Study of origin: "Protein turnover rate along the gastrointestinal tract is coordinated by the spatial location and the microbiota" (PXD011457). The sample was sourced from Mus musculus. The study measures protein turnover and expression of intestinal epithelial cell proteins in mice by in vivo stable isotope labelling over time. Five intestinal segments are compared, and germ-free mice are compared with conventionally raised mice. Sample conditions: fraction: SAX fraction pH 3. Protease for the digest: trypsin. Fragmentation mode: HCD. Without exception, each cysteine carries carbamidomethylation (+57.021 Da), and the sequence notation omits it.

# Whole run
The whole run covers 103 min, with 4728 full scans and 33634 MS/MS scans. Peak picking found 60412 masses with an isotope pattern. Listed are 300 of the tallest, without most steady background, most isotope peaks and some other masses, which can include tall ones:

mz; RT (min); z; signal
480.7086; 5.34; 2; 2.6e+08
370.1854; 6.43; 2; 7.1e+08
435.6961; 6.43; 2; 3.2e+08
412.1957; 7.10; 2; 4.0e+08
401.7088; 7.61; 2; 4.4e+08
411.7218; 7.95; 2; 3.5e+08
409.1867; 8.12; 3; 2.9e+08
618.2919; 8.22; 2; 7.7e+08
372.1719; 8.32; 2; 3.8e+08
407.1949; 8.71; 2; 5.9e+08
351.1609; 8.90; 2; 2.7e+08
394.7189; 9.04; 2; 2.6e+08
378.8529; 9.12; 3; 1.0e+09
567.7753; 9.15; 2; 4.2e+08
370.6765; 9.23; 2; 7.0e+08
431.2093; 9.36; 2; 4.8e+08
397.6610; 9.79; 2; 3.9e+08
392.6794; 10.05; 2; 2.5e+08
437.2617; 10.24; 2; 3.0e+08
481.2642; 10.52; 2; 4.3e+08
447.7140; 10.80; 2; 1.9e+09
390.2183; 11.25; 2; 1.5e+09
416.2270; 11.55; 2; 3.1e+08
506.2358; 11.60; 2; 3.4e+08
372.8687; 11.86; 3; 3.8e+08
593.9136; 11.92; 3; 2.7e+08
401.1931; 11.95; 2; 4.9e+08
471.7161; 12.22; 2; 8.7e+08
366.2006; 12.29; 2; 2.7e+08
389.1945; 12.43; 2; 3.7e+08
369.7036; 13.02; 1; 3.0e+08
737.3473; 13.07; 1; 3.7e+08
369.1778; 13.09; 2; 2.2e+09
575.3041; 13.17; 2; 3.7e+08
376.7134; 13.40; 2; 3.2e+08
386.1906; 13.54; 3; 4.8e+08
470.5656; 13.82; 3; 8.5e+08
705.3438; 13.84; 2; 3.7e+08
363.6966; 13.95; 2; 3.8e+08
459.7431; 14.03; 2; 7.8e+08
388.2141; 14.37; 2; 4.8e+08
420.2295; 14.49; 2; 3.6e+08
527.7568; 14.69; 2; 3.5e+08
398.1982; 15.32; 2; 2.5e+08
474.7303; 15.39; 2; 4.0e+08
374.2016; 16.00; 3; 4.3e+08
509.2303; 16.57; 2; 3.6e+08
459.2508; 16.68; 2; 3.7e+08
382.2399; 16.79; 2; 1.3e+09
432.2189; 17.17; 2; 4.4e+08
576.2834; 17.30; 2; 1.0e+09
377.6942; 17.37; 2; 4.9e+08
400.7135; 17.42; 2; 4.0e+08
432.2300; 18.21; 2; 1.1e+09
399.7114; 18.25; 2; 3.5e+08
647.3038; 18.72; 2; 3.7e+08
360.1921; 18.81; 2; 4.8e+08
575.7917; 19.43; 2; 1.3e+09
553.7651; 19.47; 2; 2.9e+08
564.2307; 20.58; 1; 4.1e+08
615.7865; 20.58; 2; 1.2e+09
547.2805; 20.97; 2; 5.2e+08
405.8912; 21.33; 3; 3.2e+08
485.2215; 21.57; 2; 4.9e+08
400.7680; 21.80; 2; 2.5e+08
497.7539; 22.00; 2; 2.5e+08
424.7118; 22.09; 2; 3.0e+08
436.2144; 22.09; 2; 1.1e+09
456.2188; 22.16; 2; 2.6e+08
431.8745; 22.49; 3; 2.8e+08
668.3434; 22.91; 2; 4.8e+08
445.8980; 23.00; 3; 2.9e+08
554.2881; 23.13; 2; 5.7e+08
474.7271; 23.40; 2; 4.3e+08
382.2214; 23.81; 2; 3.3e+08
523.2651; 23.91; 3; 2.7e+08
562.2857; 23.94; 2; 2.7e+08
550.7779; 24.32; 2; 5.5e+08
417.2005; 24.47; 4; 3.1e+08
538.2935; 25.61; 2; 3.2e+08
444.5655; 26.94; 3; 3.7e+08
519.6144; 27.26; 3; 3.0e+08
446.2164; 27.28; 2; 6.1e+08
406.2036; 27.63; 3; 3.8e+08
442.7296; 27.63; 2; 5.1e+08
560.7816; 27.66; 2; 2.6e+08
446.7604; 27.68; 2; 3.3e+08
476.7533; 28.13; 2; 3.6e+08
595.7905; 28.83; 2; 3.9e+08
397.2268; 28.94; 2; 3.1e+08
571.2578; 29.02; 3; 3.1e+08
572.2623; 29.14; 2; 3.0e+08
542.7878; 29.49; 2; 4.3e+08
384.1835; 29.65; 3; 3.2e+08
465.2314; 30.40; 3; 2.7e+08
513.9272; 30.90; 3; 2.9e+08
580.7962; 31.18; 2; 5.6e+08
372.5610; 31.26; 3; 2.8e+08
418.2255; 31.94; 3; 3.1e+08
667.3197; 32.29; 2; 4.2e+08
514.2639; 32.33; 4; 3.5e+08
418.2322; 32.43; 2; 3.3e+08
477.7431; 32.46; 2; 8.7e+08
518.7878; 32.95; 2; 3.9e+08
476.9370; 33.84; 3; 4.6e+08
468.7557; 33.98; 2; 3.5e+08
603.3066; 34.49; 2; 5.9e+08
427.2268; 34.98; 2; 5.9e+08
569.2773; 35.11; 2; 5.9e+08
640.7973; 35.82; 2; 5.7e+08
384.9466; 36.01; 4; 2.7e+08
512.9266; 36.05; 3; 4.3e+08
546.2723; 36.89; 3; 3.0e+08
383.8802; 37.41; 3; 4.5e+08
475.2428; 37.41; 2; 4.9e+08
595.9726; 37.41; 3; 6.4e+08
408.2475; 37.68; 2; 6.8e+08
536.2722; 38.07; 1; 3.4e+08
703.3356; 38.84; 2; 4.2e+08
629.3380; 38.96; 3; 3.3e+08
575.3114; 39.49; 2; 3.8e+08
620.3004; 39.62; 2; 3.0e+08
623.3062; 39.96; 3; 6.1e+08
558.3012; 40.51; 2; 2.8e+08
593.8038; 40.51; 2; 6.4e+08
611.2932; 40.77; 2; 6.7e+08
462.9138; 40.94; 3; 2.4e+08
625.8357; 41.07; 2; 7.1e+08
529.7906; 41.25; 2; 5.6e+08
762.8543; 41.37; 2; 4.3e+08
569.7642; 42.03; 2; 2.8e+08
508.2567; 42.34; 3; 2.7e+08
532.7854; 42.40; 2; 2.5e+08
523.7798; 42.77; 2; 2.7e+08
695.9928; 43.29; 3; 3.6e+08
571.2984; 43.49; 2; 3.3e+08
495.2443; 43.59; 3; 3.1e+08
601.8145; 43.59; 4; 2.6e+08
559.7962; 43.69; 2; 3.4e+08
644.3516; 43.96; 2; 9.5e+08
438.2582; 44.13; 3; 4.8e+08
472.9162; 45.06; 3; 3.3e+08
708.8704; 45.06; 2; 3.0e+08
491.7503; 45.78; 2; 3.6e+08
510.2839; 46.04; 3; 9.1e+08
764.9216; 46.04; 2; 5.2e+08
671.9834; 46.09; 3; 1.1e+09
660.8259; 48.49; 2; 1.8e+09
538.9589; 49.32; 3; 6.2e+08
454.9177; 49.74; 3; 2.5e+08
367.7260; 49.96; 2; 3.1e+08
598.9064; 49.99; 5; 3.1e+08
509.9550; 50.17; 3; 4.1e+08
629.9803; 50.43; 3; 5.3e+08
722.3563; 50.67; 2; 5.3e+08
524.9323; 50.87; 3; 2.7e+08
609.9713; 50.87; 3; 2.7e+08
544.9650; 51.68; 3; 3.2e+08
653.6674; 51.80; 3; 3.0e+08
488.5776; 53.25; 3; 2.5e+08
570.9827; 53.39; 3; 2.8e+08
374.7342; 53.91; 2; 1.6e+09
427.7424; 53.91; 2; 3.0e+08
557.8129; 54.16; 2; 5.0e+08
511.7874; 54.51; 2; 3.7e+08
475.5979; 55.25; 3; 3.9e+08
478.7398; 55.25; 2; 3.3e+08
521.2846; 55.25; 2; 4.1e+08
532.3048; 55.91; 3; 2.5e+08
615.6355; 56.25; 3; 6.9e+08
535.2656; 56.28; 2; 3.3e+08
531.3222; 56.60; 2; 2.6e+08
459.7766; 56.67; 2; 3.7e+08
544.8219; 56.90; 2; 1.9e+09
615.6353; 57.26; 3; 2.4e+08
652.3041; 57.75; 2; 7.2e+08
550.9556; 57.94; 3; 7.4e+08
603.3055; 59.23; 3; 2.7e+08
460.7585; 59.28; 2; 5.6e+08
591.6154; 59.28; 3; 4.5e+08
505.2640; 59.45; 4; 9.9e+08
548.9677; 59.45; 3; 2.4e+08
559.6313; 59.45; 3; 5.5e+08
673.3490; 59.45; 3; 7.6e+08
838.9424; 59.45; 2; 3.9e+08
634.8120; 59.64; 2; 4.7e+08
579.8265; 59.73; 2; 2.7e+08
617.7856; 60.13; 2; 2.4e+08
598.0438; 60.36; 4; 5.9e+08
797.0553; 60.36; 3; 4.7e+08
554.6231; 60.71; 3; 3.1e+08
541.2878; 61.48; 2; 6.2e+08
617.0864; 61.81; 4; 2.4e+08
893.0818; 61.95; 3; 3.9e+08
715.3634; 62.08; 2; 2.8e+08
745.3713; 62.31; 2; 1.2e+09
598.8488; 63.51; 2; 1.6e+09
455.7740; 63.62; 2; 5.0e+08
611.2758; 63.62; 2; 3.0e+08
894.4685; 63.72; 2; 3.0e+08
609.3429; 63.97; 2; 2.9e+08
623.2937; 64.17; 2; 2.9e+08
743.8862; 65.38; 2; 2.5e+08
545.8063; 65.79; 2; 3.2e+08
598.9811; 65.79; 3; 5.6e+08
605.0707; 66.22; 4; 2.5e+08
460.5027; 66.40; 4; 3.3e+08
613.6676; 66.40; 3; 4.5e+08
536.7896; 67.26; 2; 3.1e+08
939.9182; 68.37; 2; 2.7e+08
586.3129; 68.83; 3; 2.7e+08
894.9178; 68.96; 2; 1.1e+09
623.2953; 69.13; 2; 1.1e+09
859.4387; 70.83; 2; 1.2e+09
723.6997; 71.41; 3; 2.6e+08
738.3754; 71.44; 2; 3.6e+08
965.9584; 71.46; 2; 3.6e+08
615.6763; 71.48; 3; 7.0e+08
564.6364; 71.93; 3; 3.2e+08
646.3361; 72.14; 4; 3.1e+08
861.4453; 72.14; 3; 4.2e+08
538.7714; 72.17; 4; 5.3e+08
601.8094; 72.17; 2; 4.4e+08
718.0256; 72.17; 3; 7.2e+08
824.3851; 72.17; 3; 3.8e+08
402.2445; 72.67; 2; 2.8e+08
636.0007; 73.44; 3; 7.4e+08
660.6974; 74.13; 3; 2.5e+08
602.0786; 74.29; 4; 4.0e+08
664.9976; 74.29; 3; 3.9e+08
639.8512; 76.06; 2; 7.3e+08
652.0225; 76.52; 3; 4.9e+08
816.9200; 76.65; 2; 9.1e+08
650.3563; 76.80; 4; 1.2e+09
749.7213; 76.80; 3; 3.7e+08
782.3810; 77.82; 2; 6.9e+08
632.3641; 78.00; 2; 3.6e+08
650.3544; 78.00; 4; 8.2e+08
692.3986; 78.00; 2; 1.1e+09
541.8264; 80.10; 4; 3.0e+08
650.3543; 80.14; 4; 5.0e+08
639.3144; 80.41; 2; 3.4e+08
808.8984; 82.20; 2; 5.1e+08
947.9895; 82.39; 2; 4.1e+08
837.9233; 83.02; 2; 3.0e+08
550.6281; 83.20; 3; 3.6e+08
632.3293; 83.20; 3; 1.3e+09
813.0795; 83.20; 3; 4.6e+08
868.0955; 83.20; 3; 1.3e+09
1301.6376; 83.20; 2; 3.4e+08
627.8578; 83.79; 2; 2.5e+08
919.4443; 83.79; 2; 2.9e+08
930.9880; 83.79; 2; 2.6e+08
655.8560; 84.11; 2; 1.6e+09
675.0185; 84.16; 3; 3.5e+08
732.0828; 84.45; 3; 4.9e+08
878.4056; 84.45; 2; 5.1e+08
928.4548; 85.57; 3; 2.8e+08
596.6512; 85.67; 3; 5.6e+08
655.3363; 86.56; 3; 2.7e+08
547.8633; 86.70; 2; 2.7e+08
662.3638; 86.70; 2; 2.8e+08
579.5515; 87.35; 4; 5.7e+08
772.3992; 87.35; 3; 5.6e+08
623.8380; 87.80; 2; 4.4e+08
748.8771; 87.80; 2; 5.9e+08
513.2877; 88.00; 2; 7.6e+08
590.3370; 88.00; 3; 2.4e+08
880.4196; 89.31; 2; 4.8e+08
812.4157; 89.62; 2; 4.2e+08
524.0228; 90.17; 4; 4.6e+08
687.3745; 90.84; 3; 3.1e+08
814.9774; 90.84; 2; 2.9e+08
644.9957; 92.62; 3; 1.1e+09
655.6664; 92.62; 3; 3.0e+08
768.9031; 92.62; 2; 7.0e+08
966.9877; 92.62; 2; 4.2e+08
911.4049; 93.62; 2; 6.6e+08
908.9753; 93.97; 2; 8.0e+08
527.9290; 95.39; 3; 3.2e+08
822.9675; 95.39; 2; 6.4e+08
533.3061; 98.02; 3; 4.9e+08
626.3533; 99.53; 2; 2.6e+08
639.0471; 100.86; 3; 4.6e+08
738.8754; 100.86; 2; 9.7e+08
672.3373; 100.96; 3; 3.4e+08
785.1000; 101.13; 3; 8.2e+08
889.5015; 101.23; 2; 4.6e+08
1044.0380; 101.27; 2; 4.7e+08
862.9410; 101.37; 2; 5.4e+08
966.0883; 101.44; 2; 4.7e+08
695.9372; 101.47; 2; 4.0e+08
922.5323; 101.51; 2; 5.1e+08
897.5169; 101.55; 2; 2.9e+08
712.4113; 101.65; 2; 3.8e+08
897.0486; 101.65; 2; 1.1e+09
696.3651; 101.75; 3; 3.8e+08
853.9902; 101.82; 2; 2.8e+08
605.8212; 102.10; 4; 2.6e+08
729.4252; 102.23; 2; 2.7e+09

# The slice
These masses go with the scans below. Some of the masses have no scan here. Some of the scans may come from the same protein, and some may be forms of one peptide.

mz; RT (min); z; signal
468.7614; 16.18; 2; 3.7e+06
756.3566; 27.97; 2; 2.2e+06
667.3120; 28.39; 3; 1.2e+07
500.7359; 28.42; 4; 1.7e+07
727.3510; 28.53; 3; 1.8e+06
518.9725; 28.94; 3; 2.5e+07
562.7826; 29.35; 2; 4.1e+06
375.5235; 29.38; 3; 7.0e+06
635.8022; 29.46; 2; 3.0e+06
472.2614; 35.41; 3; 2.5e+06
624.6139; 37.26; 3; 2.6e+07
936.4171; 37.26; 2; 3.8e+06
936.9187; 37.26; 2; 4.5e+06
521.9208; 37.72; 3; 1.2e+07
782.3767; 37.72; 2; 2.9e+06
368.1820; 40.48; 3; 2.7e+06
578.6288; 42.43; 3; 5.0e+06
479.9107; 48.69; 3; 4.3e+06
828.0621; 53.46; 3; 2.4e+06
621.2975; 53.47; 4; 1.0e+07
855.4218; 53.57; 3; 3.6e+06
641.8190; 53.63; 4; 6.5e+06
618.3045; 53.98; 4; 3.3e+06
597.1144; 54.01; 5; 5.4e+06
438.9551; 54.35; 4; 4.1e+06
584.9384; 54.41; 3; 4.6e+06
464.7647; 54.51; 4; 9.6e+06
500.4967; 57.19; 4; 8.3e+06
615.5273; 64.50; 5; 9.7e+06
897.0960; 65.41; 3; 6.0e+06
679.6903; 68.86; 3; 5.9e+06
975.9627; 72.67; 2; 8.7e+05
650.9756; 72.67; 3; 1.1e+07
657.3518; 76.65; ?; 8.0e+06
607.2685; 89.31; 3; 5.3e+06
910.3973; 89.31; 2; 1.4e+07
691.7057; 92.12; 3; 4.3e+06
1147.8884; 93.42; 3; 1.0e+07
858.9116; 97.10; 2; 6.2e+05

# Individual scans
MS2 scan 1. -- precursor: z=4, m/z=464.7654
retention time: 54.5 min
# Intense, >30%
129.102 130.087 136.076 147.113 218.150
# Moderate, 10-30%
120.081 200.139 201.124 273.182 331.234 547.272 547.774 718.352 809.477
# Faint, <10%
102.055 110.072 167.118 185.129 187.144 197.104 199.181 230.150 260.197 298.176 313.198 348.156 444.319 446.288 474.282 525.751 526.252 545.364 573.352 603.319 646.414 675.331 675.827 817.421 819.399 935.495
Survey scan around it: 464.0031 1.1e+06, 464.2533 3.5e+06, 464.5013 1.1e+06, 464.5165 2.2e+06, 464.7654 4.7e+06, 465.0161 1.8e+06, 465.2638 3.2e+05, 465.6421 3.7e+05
What it could be:
* VGRLFEDTKYTTLIAK via the M+1 peak (confidence 0.99)
Protein: Testin (Tes, P47226)
Peak annotations:
imm(E)	102.055
imm(F)	120.081
a2	129.102
y1-NH3	130.087
imm(Y)	136.076
y1	147.113
int. IA	185.129
y2-H2O	200.139
y2-NH3	201.124
y2	218.150
int. TK	230.150
b3	313.198
y3	331.234
y4	444.319
int. GRLF	474.282
y5	545.364
b5	573.352
y6	646.414
y7	809.477
b7	817.421

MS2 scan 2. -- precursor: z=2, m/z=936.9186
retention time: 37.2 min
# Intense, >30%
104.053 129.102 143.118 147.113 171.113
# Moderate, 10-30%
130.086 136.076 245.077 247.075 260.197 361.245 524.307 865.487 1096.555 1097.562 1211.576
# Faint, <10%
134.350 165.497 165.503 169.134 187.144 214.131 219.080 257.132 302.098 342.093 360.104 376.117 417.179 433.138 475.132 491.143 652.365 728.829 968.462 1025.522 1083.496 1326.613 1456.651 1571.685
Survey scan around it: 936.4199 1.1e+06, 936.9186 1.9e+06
What it could be:
* GIMDEDDACGRQYTLK via the M+1 peak (confidence 0.99)
Protein: Junction plakoglobin (Jup, Q02257)
Peak annotations:
imm(M)	104.053
y1-H2O	129.102
y1-NH3	130.086
imm(Y)	136.076
a2	143.118
y1	147.113
b2	171.113
int. GR	214.131
int. MD-CO	219.080
int. DE	245.077
int. MD	247.075
y2	260.197
int. DDA	302.098
int. DED-H2O	342.093
int. DED	360.104
y3	361.245
int. MDE	376.117
b4	417.179
int. DEDD	475.132
int. MDED	491.143
y4	524.307
y5	652.365
y7	865.487
y8	1025.522
y9	1096.555
y9 iso1	1097.562
y10	1211.576
y11	1326.613

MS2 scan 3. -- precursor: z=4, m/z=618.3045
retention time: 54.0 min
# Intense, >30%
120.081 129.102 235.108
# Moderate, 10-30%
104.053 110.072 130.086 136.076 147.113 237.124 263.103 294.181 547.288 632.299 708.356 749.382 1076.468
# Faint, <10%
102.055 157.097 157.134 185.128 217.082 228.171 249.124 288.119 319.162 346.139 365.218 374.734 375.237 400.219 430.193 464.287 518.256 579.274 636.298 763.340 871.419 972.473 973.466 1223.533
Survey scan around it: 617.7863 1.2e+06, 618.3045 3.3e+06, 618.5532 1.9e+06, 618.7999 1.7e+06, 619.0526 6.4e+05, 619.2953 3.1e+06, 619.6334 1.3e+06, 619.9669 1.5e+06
What it could be:
* YKSEALGVGDVKFPSEMNAQGDK (confidence 0.90)
Protein: Testin (Tes, P47226)
Peak annotations:
imm(E)	102.055
imm(M)	104.053
imm(F)	120.081
y1-H2O	129.102
y1-NH3	130.086
imm(Y)	136.076
y1	147.113
int. SEA	288.119
y3	319.162
int. VKF	375.237
int. GDVK	400.219
y4-NH3	430.193
y5	518.256
b5	579.274
y6	632.299
b7	749.382
y7	763.340
y19-NH3^2+	973.466
y10	1076.468
y11	1223.533

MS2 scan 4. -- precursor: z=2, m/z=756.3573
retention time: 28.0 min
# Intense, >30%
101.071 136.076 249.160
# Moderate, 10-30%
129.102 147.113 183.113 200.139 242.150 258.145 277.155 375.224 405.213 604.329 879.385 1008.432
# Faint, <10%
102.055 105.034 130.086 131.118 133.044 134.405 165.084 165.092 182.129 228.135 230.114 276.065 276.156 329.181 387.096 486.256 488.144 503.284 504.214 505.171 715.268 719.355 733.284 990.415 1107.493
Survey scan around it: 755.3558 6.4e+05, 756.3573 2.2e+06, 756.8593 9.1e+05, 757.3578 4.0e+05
What it could be:
* YLQVECDTQVEK (confidence 0.99)
Protein: Conserved oligomeric Golgi complex subunit 4 (Cog4, Q8R1U1)
Peak annotations:
imm(Q)	101.071
imm(E)	102.055
y1-H2O	129.102
y1-NH3	130.086
imm(C(cam))	133.044
imm(Y)	136.076
y1	147.113
int. QV-CO	200.139
int. QV	228.135
int. TQ	230.114
int. LQ	242.150
a2	249.160
y2-H2O	258.145
int. CD	276.065
y2	276.156
b2	277.155
int. TQV	329.181
y3	375.224
b3	405.213
y4-NH3	486.256
y4	503.284
int. CDTQ	505.171
y5	604.329
y6	719.355
y7	879.385
y8-H2O	990.415
y8	1008.432
y9	1107.493

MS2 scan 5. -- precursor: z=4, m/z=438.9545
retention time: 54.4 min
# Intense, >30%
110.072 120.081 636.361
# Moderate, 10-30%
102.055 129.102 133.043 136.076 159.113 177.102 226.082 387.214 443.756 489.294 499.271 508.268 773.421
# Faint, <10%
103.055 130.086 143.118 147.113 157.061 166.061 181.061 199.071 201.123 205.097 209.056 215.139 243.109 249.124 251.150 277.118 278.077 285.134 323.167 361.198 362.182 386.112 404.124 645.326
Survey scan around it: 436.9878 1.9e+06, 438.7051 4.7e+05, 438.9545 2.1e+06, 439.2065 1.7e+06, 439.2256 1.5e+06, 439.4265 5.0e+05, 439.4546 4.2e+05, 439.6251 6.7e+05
What it could be:
* ENCEGFELHFWRK via the M+1 peak (confidence 0.99)
Protein: a variant or close relative of Testin (Tes, P47226)
Peak annotations:
a1	102.055
imm(H)	110.072
imm(F)	120.081
y1-H2O	129.102
y1-NH3	130.086
imm(C(cam))	133.043
y1	147.113
int. GF-CO	177.102
int. GF	205.097
b2-H2O	226.082
int. FE-CO	249.124
int. LH	251.150
int. FE	277.118
int. HF	285.134
b3-H2O	386.112
y5^2+	387.214
b3	404.124
y6^2+	443.756
y3	489.294
y7-H2O^2+	499.271
y4	636.361
y5	773.421

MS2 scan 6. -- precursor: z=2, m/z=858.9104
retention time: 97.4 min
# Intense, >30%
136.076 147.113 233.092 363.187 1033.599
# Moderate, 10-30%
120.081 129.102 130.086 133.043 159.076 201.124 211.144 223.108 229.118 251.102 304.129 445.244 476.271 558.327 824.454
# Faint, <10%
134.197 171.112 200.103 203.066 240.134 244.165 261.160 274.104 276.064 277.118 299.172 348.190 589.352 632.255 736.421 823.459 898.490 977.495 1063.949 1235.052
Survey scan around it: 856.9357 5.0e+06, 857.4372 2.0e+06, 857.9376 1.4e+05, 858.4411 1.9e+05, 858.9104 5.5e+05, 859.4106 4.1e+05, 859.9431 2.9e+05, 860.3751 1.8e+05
What it could be:
* YSASDCPLSFLISEK (confidence 0.99)
Protein: Transcription regulator protein BACH1 (Bach1, P97302)
Peak annotations:
imm(F)	120.081
y1-H2O	129.102
y1-NH3	130.086
imm(C(cam))	133.043
imm(Y)	136.076
y1	147.113
int. SA	159.076
int. LS	201.124
int. SD	203.066
int. PL	211.144
a2	223.108
b2-H2O	233.092
b2	251.102
int. FL	261.160
int. ASD	274.104
int. DC	276.064
b3-H2O	304.129
int. LSF	348.190
y3	363.187
int. PLSF	445.244
y4	476.271
int. PLSFL	558.327
y5	589.352
y6	736.421
y7	823.459
y9	1033.599

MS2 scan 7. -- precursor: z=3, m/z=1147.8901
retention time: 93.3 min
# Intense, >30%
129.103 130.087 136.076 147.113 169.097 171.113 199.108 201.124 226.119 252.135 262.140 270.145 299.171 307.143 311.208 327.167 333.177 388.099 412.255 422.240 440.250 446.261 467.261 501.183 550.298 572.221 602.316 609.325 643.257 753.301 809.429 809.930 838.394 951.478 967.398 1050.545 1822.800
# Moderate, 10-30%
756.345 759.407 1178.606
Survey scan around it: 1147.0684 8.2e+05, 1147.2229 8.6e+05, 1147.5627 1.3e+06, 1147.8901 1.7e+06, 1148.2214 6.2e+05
What it could be: no reliable match

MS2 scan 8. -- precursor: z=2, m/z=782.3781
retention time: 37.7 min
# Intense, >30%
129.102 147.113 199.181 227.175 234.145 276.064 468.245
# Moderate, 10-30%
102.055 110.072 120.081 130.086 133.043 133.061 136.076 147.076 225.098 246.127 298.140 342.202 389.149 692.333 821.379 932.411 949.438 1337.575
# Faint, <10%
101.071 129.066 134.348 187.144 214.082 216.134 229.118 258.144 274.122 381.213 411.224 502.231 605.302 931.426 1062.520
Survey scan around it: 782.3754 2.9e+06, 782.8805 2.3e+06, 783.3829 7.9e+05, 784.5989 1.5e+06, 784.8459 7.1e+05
What it could be:
* LLDCLQESHSFSK (confidence 0.99)
Protein: Brefeldin A-inhibited guanine nucleotide-exchange protein 2 (Arfgef2, A2A5R2)
Peak annotations:
imm(Q)	101.071
imm(E)	102.055
imm(H)	110.072
imm(F)	120.081
y1-H2O	129.102
y1-NH3	130.086
imm(C(cam))	133.043
y1	147.113
a2	199.181
y2-H2O	216.134
int. SH	225.098
b2	227.175
int. LD	229.118
y2	234.145
int. CL-CO	246.127
int. CL	274.122
int. DC	276.064
b3	342.202
y3	381.213
int. LDC	389.149
y4	468.245
b4	502.231
y5	605.302
y6	692.333
y7	821.379
y8-H2O	931.426
y8-NH3	932.411
y8	949.438
y9	1062.520
y11	1337.575

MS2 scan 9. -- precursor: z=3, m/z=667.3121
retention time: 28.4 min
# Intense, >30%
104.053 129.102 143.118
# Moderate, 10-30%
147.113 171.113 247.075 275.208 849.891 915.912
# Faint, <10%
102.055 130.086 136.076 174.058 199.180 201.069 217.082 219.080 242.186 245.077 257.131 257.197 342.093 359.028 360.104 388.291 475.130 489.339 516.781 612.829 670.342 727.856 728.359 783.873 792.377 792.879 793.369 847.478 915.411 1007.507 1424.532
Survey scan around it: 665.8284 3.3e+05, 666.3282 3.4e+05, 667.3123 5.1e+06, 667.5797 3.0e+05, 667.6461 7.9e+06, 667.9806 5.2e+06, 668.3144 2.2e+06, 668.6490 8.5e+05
What it could be:
* GIMDEDDACGRQYTLKK (confidence 0.99)
Protein: Junction plakoglobin (Jup, Q02257)
Peak annotations:
imm(E)	102.055
imm(M)	104.053
y1-H2O	129.102
y1-NH3	130.086
imm(Y)	136.076
a2	143.118
y1	147.113
b2	171.113
int. DE-CO	217.082
int. MD-CO	219.080
int. LK	242.186
int. DE	245.077
int. MD	247.075
y2-H2O	257.197
y2	275.208
int. DED-H2O	342.093
int. DED	360.104
y3	388.291
int. DEDD	475.130
y4	489.339
y10^2+	612.829
y11^2+	670.342
y12^2+	727.856
y12^2+ iso1	728.359
y13^2+	792.377
y13^2+ iso1	792.879
y14^2+	849.891
y15^2+	915.411
y15^2+ iso1	915.912

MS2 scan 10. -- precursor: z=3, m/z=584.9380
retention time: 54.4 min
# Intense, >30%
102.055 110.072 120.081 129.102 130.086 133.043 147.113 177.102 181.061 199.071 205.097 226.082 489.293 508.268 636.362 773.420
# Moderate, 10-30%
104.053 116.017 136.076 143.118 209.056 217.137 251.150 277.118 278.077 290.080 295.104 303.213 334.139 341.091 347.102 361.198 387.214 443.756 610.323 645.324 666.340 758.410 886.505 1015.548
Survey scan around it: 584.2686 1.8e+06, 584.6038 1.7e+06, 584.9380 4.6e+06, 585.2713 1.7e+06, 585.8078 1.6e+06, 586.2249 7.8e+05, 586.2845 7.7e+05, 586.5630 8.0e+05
What it could be:
* ENCEGFELHFWRK via the M+1 peak (confidence 0.99)
Protein: a variant or close relative of Testin (Tes, P47226)
Peak annotations:
a1	102.055
imm(H)	110.072
imm(F)	120.081
y1-H2O	129.102
y1-NH3	130.086
imm(C(cam))	133.043
y1	147.113
int. GF-CO	177.102
int. GF	205.097
b2-H2O	226.082
int. LH	251.150
int. FE	277.118
int. CE	290.080
y2	303.213
int. EGF	334.139
int. CEG	347.102
y5^2+	387.214
y6^2+	443.756
y3	489.293
y9^2+	610.323
y4	636.362
y5	773.420
y6	886.505
y7	1015.548

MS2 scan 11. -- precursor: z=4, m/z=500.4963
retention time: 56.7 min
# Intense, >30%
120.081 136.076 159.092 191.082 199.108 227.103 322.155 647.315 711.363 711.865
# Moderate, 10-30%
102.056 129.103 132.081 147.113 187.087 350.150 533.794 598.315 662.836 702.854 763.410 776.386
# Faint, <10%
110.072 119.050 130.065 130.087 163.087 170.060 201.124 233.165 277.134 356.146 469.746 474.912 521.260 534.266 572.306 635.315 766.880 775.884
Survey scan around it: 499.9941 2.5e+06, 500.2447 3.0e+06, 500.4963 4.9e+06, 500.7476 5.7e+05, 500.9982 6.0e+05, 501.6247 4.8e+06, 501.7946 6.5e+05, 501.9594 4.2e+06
What it could be: no peptide assigned

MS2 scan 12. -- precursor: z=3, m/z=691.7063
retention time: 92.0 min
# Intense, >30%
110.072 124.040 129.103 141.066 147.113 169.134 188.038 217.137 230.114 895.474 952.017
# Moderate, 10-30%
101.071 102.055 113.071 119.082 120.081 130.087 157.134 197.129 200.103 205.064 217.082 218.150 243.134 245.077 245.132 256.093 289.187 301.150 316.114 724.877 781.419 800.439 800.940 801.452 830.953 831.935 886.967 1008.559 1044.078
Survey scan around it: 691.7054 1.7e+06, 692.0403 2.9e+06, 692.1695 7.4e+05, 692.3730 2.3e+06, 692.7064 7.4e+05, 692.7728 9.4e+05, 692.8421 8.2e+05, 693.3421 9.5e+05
What it could be:
* LMTQAQLEEATRLAVEAAK (confidence 0.90)
Protein: Small ribosomal subunit protein mS22 (Mrps22, Q9CXW2)
Peak annotations:
imm(Q)	101.071
imm(E)	102.055
y1-H2O	129.103
y1-NH3	130.087
y1	147.113
a2	217.137
y2	218.150
b2	245.132
y3	289.187
y15^2+	800.439
y15^2+ iso1	800.940

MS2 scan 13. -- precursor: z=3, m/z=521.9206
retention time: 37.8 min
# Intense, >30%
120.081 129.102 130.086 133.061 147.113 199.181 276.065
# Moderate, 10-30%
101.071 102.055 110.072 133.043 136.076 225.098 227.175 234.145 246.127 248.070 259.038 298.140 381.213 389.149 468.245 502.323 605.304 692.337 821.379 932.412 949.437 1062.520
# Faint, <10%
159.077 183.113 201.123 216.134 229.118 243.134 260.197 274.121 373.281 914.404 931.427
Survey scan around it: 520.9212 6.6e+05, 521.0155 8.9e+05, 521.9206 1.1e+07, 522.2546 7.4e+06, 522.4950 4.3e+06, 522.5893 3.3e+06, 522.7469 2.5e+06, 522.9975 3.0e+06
Same neutral mass as scan 8, in a different charge state and at about the same time. The peaks in common include that scan's y2, y3, y4, y5, y6, y7, y8 and y9.
What it could be:
* LLDCLQESHSFSK (confidence 0.99)
Protein: Brefeldin A-inhibited guanine nucleotide-exchange protein 2 (Arfgef2, A2A5R2)
Peak annotations:
imm(Q)	101.071
imm(E)	102.055
imm(H)	110.072
imm(F)	120.081
y1-H2O	129.102
y1-NH3	130.086
imm(C(cam))	133.043
y1	147.113
a2	199.181
int. LD-CO	201.123
y2-H2O	216.134
int. SH	225.098
b2	227.175
int. LD	229.118
y2	234.145
int. CL-CO	246.127
int. DC-CO	248.070
int. CL	274.121
int. DC	276.065
y3	381.213
int. LDC	389.149
y4	468.245
y5	605.304
y6	692.337
y7	821.379
y8-H2O	931.427
y8-NH3	932.412
y8	949.437
y9	1062.520

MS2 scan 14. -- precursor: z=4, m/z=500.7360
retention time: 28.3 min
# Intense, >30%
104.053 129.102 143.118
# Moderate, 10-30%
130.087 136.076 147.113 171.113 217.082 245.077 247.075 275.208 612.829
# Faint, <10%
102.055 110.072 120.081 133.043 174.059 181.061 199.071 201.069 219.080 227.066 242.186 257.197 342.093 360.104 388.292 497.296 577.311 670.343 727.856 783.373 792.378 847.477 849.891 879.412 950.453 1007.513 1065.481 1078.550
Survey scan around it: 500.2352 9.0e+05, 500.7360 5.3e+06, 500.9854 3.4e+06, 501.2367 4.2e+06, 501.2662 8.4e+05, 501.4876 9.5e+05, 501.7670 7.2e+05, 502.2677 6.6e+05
Same neutral mass as scan 9, in a different charge state and at about the same time. Recurring here: that scan's y1, y2, y3, y10^2+, y11^2+, y12^2+, y13^2+ and y14^2+.
What it could be:
* GIMDEDDACGRQYTLKK (confidence 0.99)
Protein: Junction plakoglobin (Jup, Q02257)
Peak annotations:
imm(E)	102.055
imm(M)	104.053
y1-H2O	129.102
y1-NH3	130.087
imm(C(cam))	133.043
imm(Y)	136.076
a2	143.118
y1	147.113
b2	171.113
int. DE-CO	217.082
int. MD-CO	219.080
int. DE-H2O	227.066
int. LK	242.186
int. DE	245.077
int. MD	247.075
y2-H2O	257.197
y2	275.208
int. DED-H2O	342.093
int. DED	360.104
y3	388.292
y8^2+	497.296
y9^2+	577.311
y10^2+	612.829
y11^2+	670.343
y12^2+	727.856
y13-H2O^2+	783.373
y13^2+	792.378
y14^2+	849.891

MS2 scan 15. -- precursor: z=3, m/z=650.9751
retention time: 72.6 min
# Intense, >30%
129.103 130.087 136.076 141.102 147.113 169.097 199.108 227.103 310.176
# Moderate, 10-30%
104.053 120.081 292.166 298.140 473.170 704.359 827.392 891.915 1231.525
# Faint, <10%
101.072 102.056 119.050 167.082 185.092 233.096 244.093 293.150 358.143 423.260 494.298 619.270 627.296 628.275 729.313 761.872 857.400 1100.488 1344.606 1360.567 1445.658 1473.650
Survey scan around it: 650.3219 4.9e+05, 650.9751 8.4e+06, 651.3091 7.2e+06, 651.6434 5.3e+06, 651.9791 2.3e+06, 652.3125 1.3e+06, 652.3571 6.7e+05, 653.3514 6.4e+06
What it could be:
* APEMDQFYRSTMAIYK (confidence 0.99)
Protein: BAR/IMD domain-containing adapter protein 2-like 2 (Baiap2l2, Q80Y61)
Peak annotations:
imm(Q)	101.072
imm(E)	102.056
imm(M)	104.053
imm(F)	120.081
y1-H2O	129.103
y1-NH3	130.087
imm(Y)	136.076
a2	141.102
y1	147.113
b2	169.097
int. PE-CO	199.108
int. PE	227.103
int. TM	233.096
int. DQ	244.093
y2-H2O	292.166
y2-NH3	293.150
b3	298.140
y2	310.176
int. PEM	358.143
y3	423.260
int. PEMD	473.170
y4	494.298
y15^3+	627.296
y11^2+	704.359
b12^2+	729.313
y12^2+	761.872
y13^2+	827.392
y14^2+	891.915

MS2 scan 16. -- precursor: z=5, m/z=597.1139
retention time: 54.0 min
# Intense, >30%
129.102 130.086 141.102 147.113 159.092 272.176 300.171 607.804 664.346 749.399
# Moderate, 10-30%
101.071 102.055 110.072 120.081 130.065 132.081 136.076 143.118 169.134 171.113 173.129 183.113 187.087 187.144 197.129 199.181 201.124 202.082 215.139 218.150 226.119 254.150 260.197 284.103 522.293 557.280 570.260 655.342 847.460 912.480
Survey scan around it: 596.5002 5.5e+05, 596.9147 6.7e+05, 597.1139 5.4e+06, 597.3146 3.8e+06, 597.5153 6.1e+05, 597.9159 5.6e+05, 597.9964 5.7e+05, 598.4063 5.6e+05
What it could be:
* IWNSSLQSNKEPVGILTSNHRNTWAK via the M+1 peak (confidence 0.85)
Protein: Carnitine O-acetyltransferase (Crat, P47934)
Peak annotations:
imm(Q)	101.071
imm(E)	102.055
imm(H)	110.072
y1-H2O	129.102
y1-NH3	130.086
int. GI-CO	143.118
y1	147.113
imm(W)	159.092
int. PV-CO	169.134
int. GI	171.113
int. LT-CO	187.144
int. PV	197.129
y2-NH3	201.124
int. NS	202.082
int. LT	215.139
y2	218.150
int. PVG	254.150
a2	272.176
b2	300.171
y9^2+	557.280
y10^2+	607.804
y11-H2O^2+	655.342
y11^2+	664.346
y13^2+	749.399
y15^2+	847.460
y7	912.480

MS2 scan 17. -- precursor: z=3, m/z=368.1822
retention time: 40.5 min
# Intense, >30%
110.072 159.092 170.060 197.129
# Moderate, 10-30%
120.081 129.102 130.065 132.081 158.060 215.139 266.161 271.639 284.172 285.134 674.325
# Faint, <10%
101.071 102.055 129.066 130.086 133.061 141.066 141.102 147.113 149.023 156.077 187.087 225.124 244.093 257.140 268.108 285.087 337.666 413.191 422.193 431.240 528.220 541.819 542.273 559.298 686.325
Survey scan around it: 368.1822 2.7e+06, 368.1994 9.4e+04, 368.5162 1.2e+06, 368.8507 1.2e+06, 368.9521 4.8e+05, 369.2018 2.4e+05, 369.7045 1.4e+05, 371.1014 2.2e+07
What it could be:
* ELWDQFHK (confidence 0.99)
Protein: T-box transcription factor TBX3 (Tbx3, P70324) (or a close relative)
Peak annotations:
imm(Q)	101.071
a1	102.055
imm(H)	110.072
imm(F)	120.081
y1-H2O	129.102
y1-NH3	130.086
y1	147.113
imm(W)	159.092
a2	215.139
b2-H2O	225.124
int. DQ	244.093
int. FH-CO	257.140
y2-H2O	266.161
y4-NH3^2+	271.639
y2	284.172
int. FH	285.134
y5^2+	337.666
int. QFH	413.191
y6-NH3^2+	422.193
y3	431.240
int. DQFH	528.220
y4-NH3	542.273
y4	559.298
y5	674.325

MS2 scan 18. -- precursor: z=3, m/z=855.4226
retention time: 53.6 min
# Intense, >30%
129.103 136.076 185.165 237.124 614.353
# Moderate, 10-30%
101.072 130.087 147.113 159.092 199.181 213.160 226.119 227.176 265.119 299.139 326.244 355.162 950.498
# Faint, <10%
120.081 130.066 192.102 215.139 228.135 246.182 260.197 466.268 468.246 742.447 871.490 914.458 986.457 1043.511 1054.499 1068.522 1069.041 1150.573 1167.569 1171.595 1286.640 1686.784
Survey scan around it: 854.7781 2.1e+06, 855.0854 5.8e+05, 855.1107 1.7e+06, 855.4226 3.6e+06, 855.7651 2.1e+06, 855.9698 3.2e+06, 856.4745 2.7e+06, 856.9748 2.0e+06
What it could be:
* TYYYNNRTLESTWEKPQELK via the M+1 peak (confidence 0.75)
* TYYYNN[Deamidated]RTLESTWEKPQELK (confidence 0.10)
* TYYYN[Deamidated]NRTLESTWEKPQELK (confidence 0.05)
Protein: Transcription elongation regulator 1 (Tcerg1, Q8CGF7)
Peak annotations (first sequence):
imm(Q)	101.072
y1-H2O	129.103
y1-NH3	130.087
imm(Y)	136.076
y1	147.113
imm(W)	159.092
int. TL	215.139
int. PQ	226.119
a2	237.124
y2	260.197
b2	265.119
int. PQE	355.162
int. PQEL	468.246
y5	614.353
y6	742.447
y7	871.490

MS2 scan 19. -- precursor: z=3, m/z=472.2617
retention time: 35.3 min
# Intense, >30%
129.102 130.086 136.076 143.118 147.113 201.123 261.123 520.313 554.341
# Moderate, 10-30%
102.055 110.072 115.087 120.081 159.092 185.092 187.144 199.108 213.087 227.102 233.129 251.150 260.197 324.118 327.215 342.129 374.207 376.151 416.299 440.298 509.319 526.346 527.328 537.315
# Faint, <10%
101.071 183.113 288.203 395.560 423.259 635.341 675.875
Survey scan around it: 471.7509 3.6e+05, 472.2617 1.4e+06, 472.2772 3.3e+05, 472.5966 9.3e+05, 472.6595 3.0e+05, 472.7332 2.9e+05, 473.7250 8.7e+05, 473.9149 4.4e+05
What it could be:
* AVRLNPEDPYLK (confidence 0.99)
Protein: Antiviral innate immune response effector IFIT1 (Ifit1, Q64282)
Peak annotations:
imm(E)	102.055
y1-H2O	129.102
y1-NH3	130.086
imm(Y)	136.076
a2	143.118
y1	147.113
int. DP-CO	185.092
int. PE-CO	199.108
int. DP	213.087
int. PE	227.102
int. PY-CO	233.129
y2	260.197
int. PY	261.123
int. PED-H2O	324.118
b3	327.215
int. PED	342.129
int. PYL	374.207
int. DPY	376.151
y3	423.259
b4	440.298
y4	520.313
a5	526.346
b5-NH3	537.315
b5	554.341
y5	635.341

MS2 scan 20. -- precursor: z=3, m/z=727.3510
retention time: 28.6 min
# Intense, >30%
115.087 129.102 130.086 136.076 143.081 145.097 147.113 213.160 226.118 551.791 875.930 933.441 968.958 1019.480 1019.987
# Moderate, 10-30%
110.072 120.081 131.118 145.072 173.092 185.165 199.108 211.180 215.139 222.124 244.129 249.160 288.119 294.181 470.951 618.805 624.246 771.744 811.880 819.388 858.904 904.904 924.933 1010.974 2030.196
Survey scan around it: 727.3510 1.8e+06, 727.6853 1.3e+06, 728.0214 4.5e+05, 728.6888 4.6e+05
What it could be:
* AATADLEQYDRTRHEEFK (confidence 0.90)
Protein: Nucleobindin-2 (Nucb2, P81117)
Peak annotations:
imm(H)	110.072
a2	115.087
imm(F)	120.081
y1-H2O	129.102
y1-NH3	130.086
imm(Y)	136.076
b2	143.081
int. AT-CO	145.097
y1	147.113
int. AT	173.092
b3-H2O	226.118
b3	244.129
int. TAD	288.119
y2	294.181
y8^2+	551.791
y12^2+	819.388
y13^2+	875.930
y14-NH3^2+	924.933
y14^2+	933.441
y15^2+	968.958
y16-NH3^2+	1010.974
y16^2+	1019.480
y16^2+ iso1	1019.987

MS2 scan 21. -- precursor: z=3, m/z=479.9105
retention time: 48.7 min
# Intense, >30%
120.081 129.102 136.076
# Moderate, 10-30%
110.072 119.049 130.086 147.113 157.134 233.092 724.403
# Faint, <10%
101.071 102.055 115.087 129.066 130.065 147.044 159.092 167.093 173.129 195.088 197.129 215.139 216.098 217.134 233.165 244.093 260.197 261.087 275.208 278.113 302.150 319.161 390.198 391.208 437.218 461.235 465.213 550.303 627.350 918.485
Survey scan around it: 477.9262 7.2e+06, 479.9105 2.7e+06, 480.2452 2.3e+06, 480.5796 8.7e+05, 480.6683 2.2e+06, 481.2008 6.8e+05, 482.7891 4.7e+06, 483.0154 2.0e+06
What it could be:
* YNELGHPFGYLK (confidence 0.99)
Protein: Integrator complex subunit 6 (Ints6, Q6PCM2)
Peak annotations:
imm(E)	102.055
imm(H)	110.072
imm(F)	120.081
y1-H2O	129.102
y1-NH3	130.086
imm(Y)	136.076
y1	147.113
int. GH-CO	167.093
int. GH	195.088
int. NE-CO	216.098
int. NE	244.093
y2	260.197
b2-NH3	261.087
b2	278.113
int. PFG	302.150
int. ELGH	437.218
int. PFGY	465.213
y5	627.350
y6	724.403
y8	918.485

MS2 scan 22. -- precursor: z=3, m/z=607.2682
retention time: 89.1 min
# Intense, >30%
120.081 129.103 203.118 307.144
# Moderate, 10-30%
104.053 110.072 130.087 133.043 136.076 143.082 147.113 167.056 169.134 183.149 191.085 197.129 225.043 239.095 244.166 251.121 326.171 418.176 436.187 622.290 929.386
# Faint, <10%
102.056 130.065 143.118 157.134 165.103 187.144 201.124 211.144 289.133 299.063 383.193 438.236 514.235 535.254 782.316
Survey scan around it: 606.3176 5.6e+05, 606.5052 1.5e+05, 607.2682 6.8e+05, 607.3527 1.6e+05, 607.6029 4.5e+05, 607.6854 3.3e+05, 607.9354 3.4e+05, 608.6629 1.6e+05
What it could be:
* FMPVEGMVFCSVECK (confidence 0.99)
Protein: Testin (Tes, P47226)
Peak annotations:
imm(E)	102.056
imm(M)	104.053
imm(F)	120.081
y1-H2O	129.103
y1-NH3	130.087
imm(C(cam))	133.043
y1	147.113
int. PV-CO	169.134
int. PV	197.129
a2	251.121
y2-H2O	289.133
y2	307.144
int. PVE	326.171
int. PVEG	383.193
y3-H2O	418.176
y3	436.187
int. PVEGM	514.235
y4	535.254
y5	622.290
y6	782.316
y7	929.386

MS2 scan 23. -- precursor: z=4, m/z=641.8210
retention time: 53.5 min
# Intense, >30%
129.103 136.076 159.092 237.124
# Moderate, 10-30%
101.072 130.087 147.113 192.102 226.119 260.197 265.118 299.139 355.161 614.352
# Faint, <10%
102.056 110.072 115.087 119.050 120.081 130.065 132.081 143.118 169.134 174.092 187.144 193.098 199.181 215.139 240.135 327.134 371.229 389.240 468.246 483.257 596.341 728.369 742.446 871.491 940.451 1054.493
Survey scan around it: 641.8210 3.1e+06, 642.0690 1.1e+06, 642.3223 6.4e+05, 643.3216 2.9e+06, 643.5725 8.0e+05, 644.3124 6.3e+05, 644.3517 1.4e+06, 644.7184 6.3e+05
What it could be:
* TYYYNNRTLESTWEKPQELK via the M+1 peak (confidence 0.85)
Protein: Transcription elongation regulator 1 (Tcerg1, Q8CGF7)
Peak annotations:
imm(Q)	101.072
imm(E)	102.056
y1-H2O	129.103
y1-NH3	130.087
imm(Y)	136.076
y1	147.113
imm(W)	159.092
int. TL-CO	187.144
int. TL	215.139
int. PQ	226.119
a2	237.124
y2	260.197
b2	265.118
int. YY-CO	299.139
int. YY	327.134
int. PQE	355.161
y3-H2O	371.229
y3	389.240
int. PQEL	468.246
int. EKPQ	483.257
y5-H2O	596.341
y5	614.352
y6	742.446
y7	871.491

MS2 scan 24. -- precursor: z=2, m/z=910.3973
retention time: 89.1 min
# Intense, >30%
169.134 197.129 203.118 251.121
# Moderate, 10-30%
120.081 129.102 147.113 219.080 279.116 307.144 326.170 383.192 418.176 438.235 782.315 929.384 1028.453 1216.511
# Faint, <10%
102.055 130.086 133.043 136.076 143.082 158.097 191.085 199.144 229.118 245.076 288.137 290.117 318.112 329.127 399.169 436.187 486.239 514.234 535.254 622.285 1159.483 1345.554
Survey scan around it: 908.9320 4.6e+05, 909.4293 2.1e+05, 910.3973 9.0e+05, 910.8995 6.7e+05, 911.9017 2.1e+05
The same neutral mass as scan 22, at another charge and at about the same time. The peaks in common include scan 22's y1, y2, y3, y4, y5, y6 and y7.
What it could be:
* FMPVEGMVFCSVECK (confidence 0.99)
Protein: Testin (Tes, P47226)
Peak annotations:
imm(E)	102.055
imm(F)	120.081
y1-H2O	129.102
y1-NH3	130.086
imm(C(cam))	133.043
y1	147.113
a2	251.121
b2	279.116
int. GMV	288.137
y2-NH3	290.117
y2	307.144
int. EGM	318.112
int. PVE	326.170
int. PVEG	383.192
y3-H2O	418.176
y3	436.187
int. PVEGM	514.234
y4	535.254
y5	622.285
y6	782.315
y7	929.384
y8	1028.453
y9	1159.483
y10	1216.511
y11	1345.554

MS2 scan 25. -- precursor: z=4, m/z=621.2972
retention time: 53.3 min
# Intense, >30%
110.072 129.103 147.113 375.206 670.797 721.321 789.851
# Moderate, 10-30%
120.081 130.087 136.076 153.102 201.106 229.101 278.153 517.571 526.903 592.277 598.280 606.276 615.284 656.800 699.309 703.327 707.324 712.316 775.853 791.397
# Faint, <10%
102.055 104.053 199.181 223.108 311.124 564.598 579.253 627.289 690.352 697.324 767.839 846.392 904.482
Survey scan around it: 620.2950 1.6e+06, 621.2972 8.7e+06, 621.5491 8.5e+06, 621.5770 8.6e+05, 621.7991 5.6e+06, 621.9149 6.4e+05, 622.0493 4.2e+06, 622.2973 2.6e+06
What it could be:
* SYRGDREAFEETHLTSLDPMK (confidence 0.99)
Protein: Pyridoxine-5'-phosphate oxidase (Pnpo, Q91XF0)
Peak annotations:
imm(E)	102.055
imm(M)	104.053
imm(H)	110.072
imm(F)	120.081
y1-H2O	129.103
y1-NH3	130.087
imm(Y)	136.076
y1	147.113
int. PM-CO	201.106
a2	223.108
int. PM	229.101
y2	278.153
y3	375.206
b13^3+	526.903
b14^3+	564.598
b5	579.253
b15^3+	598.280
b10^2+	606.276
b16^3+	627.289
b11^2+	670.797
y6	690.352
b18^3+	703.327
b12-H2O^2+	712.316
b12^2+	721.321
b13^2+	789.851
y7	791.397
b14^2+	846.392
y8	904.482

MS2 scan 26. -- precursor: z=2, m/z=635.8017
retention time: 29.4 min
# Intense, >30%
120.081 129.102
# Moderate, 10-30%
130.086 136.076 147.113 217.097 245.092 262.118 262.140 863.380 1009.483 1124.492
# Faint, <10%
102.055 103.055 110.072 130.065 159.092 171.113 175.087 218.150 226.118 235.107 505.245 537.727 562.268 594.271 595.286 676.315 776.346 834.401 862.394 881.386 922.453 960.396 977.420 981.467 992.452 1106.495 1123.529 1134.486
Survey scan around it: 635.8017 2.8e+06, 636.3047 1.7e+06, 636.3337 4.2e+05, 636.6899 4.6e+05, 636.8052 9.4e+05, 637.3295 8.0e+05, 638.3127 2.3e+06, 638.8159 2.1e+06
What it could be:
* FNSGNRWFDK (confidence 0.99)
Protein: Carnitine O-acetyltransferase (Crat, P47934)
Peak annotations:
imm(F)	120.081
y1-H2O	129.102
y1-NH3	130.086
y1	147.113
imm(W)	159.092
b2-NH3	245.092
b2	262.118
y2	262.140
y9^2+	562.268
y4	595.286
b6	676.315
a7	834.401
b7	862.394
y7	922.453
y9	1123.529
b9	1124.492

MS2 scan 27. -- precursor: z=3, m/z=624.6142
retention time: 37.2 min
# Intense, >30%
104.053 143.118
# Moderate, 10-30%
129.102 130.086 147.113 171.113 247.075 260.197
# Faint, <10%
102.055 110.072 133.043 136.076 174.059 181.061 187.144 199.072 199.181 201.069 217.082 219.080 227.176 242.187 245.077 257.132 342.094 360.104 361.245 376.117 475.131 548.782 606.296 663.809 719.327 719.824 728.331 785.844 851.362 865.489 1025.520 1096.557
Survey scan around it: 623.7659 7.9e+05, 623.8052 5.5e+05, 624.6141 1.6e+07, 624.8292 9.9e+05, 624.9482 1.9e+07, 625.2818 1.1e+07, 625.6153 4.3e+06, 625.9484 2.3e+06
Relative to scan 9, the neutral mass is about 128.09 Da lighter. The peaks in common include scan 9's b2 and y1. Shifted by that mass, divided by the ion's charge: that scan's y3 to 260.197 (y2 here), y4 to 361.245 (y3 here), y10^2+ to 548.782 (y9^2+ here), y11^2+ to 606.296 (y10^2+ here), y12^2+ to 663.809 (y11^2+ here).
What it could be:
* GIMDEDDACGRQYTLK (confidence 0.99)
Protein: Junction plakoglobin (Jup, Q02257)
Peak annotations:
imm(E)	102.055
imm(M)	104.053
y1-H2O	129.102
y1-NH3	130.086
imm(C(cam))	133.043
imm(Y)	136.076
a2	143.118
y1	147.113
b2	171.113
int. DE-CO	217.082
int. MD-CO	219.080
y2-H2O	242.187
int. DE	245.077
int. MD	247.075
y2	260.197
int. DED-H2O	342.094
int. DED	360.104
y3	361.245
int. MDE	376.117
int. DEDD	475.131
y9^2+	548.782
y10^2+	606.296
y11^2+	663.809
y12-H2O^2+	719.327
y12-NH3^2+	719.824
y12^2+	728.331
y13^2+	785.844
y14^2+	851.362
y7	865.489
y8	1025.520
y9	1096.557

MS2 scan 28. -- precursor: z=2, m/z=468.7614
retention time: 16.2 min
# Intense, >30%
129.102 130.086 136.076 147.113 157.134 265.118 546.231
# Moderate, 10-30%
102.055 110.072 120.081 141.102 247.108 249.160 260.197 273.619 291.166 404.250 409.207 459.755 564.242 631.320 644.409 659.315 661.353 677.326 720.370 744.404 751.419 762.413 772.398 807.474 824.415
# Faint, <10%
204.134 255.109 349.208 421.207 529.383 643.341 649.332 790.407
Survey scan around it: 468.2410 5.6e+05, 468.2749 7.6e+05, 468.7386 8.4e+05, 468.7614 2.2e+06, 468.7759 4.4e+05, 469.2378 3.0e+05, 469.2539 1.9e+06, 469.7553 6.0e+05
What it could be:
* EYDRLLK (confidence 0.99)
Protein: B-cell receptor-associated protein 29 (Bcap29, Q61334)
Peak annotations:
a1	102.055
y1-H2O	129.102
y1-NH3	130.086
imm(Y)	136.076
y1	147.113
y2	260.197
a2	265.118
b4-H2O^2+	273.619
precursor-H2O^2+	459.755
y4	529.383
b4-H2O	546.231
b4	564.242
y5	644.409
a5	649.332
b5-H2O	659.315
b5	677.326
a6	762.413
b6-H2O	772.398
b6	790.407
y6	807.474
Probably mixed in: LYEQLSGK (2+), giving y2 204.134, y3 291.166, y4 404.250, y6 661.353, y7 824.415

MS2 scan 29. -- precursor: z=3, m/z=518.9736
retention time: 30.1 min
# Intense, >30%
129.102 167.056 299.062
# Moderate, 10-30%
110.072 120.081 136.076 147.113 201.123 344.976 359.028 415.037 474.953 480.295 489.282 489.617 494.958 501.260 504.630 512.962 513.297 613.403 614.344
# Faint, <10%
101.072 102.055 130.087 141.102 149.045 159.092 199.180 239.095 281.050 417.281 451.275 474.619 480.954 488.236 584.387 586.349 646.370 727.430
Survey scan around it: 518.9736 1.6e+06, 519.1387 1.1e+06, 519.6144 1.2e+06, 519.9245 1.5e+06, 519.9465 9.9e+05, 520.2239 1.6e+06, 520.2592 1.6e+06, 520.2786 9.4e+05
What it could be:
* RNVMILTNPVAAKK (confidence 0.90)
Protein: Testin (Tes, P47226)
Peak annotations:
y1-H2O	129.102
y1-NH3	130.087
y1	147.113
y4	417.281
b4	501.260
precursor-NH3^3+	513.297
a5	586.349
y6	613.403
b5	614.344
b6	727.430

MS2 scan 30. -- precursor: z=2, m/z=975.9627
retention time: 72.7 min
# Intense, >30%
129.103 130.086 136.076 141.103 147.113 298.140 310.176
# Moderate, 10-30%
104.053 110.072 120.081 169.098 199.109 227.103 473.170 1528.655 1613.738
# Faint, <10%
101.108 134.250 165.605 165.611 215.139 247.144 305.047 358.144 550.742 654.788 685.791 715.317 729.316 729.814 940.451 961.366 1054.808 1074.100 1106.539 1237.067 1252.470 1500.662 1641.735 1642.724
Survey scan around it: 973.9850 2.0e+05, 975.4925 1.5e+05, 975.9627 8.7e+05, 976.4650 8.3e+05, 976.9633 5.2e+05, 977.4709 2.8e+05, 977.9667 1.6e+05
The same neutral mass as scan 15, in a different charge state and at about the same time. Recurring here: that scan's b2, b3, b12^2+, y1 and y2.
What it could be:
* APEMDQFYRSTMAIYK (confidence 0.90)
Protein: BAR/IMD domain-containing adapter protein 2-like 2 (Baiap2l2, Q80Y61)
Peak annotations:
imm(K)	101.108
imm(M)	104.053
imm(F)	120.081
y1-H2O	129.103
y1-NH3	130.086
imm(Y)	136.076
a2	141.103
y1	147.113
b2	169.098
int. PE-CO	199.109
int. PE	227.103
b3	298.140
y2	310.176
int. PEM	358.144
int. PEMD	473.170
b11-H2O^2+	654.788
b12^2+	729.316
b12^2+ iso1	729.814
y15^2+	940.451
a13	1500.662
b13	1528.655
a14	1613.738
b14	1641.735
b14 iso1	1642.724

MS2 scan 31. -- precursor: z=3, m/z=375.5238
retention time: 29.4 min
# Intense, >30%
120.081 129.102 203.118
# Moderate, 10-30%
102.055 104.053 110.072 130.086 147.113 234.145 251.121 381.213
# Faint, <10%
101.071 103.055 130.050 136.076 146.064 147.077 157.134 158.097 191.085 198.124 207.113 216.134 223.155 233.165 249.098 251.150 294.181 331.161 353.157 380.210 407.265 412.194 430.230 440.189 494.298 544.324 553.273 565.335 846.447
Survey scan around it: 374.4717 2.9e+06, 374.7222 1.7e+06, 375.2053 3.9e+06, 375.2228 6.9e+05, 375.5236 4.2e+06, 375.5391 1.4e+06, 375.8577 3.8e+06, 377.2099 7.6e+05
What it could be:
* FMSSQHLFK (confidence 0.99)
Protein: Brefeldin A-inhibited guanine nucleotide-exchange protein 2 (Arfgef2, A2A5R2)
Peak annotations:
imm(Q)	101.071
imm(M)	104.053
imm(H)	110.072
imm(F)	120.081
y1-H2O	129.102
y1-NH3	130.086
y1	147.113
int. HL-CO	223.155
a2	251.121
int. HL	251.150
y2	294.181
int. SQH	353.157
y6^2+	380.210
y3	407.265
int. SSQH	440.189
y4	544.324
y7	846.447
Probably mixed in: KSDVEAIFSK (3+), giving b2 216.134, y2 234.145, b3 331.161, y3 381.213, b4 430.230, y4 494.298, y5 565.335

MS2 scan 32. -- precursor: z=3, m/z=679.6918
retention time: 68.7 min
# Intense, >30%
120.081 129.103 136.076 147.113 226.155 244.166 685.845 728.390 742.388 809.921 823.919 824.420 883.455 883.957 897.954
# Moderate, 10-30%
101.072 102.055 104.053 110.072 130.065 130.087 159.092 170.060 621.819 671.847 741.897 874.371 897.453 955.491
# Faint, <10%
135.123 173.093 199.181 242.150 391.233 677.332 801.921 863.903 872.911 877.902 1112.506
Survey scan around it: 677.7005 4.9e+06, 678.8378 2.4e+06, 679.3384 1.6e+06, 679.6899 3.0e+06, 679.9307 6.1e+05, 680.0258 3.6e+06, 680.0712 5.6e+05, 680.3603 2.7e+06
What it could be:
* ASWEERDRVIQIYFPK (confidence 0.90)
Protein: Small ribosomal subunit protein mS22 (Mrps22, Q9CXW2)
Peak annotations:
imm(Q)	101.072
imm(E)	102.055
imm(F)	120.081
y1-H2O	129.103
y1-NH3	130.087
imm(Y)	136.076
y1	147.113
imm(W)	159.092
y2-H2O	226.155
int. IQ	242.150
y2	244.166
y3	391.233
b10^2+	621.819
b11-NH3^2+	677.332
b11^2+	685.845
b12^2+	742.388
b13^2+	823.919
b13^2+ iso1	824.420
b7	874.371
b14^2+	897.453
b14^2+ iso1	897.954
b9-NH3	1112.506

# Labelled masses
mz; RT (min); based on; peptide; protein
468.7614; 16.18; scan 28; EYDRLLK; Bcap29
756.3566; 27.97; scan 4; YLQVECDTQVEK; Cog4
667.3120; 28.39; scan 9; GIMDEDDACGRQYTLKK; Jup
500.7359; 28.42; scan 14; GIMDEDDACGRQYTLKK; Jup
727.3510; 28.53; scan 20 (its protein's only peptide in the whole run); AATADLEQYDRTRHEEFK; Nucb2 (rests on one peptide)
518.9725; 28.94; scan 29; RNVMILTNPVAAKK; Tes
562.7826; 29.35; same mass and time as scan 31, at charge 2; FMSSQHLFK; Arfgef2
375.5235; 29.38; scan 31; FMSSQHLFK; Arfgef2
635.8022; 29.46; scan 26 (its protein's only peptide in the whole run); FNSGNRWFDK; Crat (rests on one peptide)
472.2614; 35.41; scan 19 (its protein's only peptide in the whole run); AVRLNPEDPYLK; Ifit1 (rests on one peptide)
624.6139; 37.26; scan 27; GIMDEDDACGRQYTLK; Jup
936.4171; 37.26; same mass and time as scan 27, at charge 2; GIMDEDDACGRQYTLK; Jup
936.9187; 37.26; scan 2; GIMDEDDACGRQYTLK via the M+1 peak; Jup
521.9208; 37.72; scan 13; LLDCLQESHSFSK; Arfgef2
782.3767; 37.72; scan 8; LLDCLQESHSFSK; Arfgef2
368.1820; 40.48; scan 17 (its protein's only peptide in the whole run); ELWDQFHK; Tbx3 (or a close relative) (rests on one peptide)
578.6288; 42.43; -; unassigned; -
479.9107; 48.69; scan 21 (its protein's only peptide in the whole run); YNELGHPFGYLK; Ints6 (rests on one peptide)
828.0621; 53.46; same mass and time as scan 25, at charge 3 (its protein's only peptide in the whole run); SYRGDREAFEETHLTSLDPMK; Pnpo (rests on one peptide)
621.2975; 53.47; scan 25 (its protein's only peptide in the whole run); SYRGDREAFEETHLTSLDPMK; Pnpo (rests on one peptide)
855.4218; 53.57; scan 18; TYYYNNRTLESTWEKPQELK via the M+1 peak (uncertain); Tcerg1
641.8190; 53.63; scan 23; TYYYNNRTLESTWEKPQELK via the M+1 peak; Tcerg1
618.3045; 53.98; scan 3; YKSEALGVGDVKFPSEMNAQGDK; Tes
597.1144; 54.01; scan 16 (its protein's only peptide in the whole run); IWNSSLQSNKEPVGILTSNHRNTWAK via the M+1 peak; Crat (rests on one peptide)
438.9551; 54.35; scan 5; ENCEGFELHFWRK via the M+1 peak; a variant or close relative of Tes
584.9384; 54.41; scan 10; ENCEGFELHFWRK via the M+1 peak; a variant or close relative of Tes
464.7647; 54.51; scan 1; VGRLFEDTKYTTLIAK via the M+1 peak; Tes
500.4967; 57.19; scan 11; unassigned; -
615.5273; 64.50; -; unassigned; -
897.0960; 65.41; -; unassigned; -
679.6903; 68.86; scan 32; ASWEERDRVIQIYFPK; Mrps22
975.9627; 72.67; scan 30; APEMDQFYRSTMAIYK; Baiap2l2
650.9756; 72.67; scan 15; APEMDQFYRSTMAIYK; Baiap2l2
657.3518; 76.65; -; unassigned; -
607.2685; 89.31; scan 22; FMPVEGMVFCSVECK; Tes
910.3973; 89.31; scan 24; FMPVEGMVFCSVECK; Tes
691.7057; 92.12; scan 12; LMTQAQLEEATRLAVEAAK; Mrps22
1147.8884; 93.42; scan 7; unassigned; -
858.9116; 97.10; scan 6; YSASDCPLSFLISEK; Bach1

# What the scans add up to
- Scans 1, 3, 5, 10, 22, 24 and 29: 5 peptides of Testin (Tes, P47226) or of its close relatives.
- Scans 2, 9, 14 and 27: 2 peptides of Junction plakoglobin (Jup, Q02257). These scans cover residues 41-57 of its 745 residues.
- Scans 8, 13 and 31: 2 peptides of Brefeldin A-inhibited guanine nucleotide-exchange protein 2 (Arfgef2, A2A5R2). These scans cover residues 1612-1633 of its 1792 residues.
- Scans 12 and 32: 2 peptides of Small ribosomal subunit protein mS22 (Mrps22, Q9CXW2). These scans cover residues 104-122 and 183-198 of its 359 residues.
- Scans 16 and 26: 2 peptides of Carnitine O-acetyltransferase (Crat, P47934). These scans cover residues 236-261 and 316-325 of its 626 residues.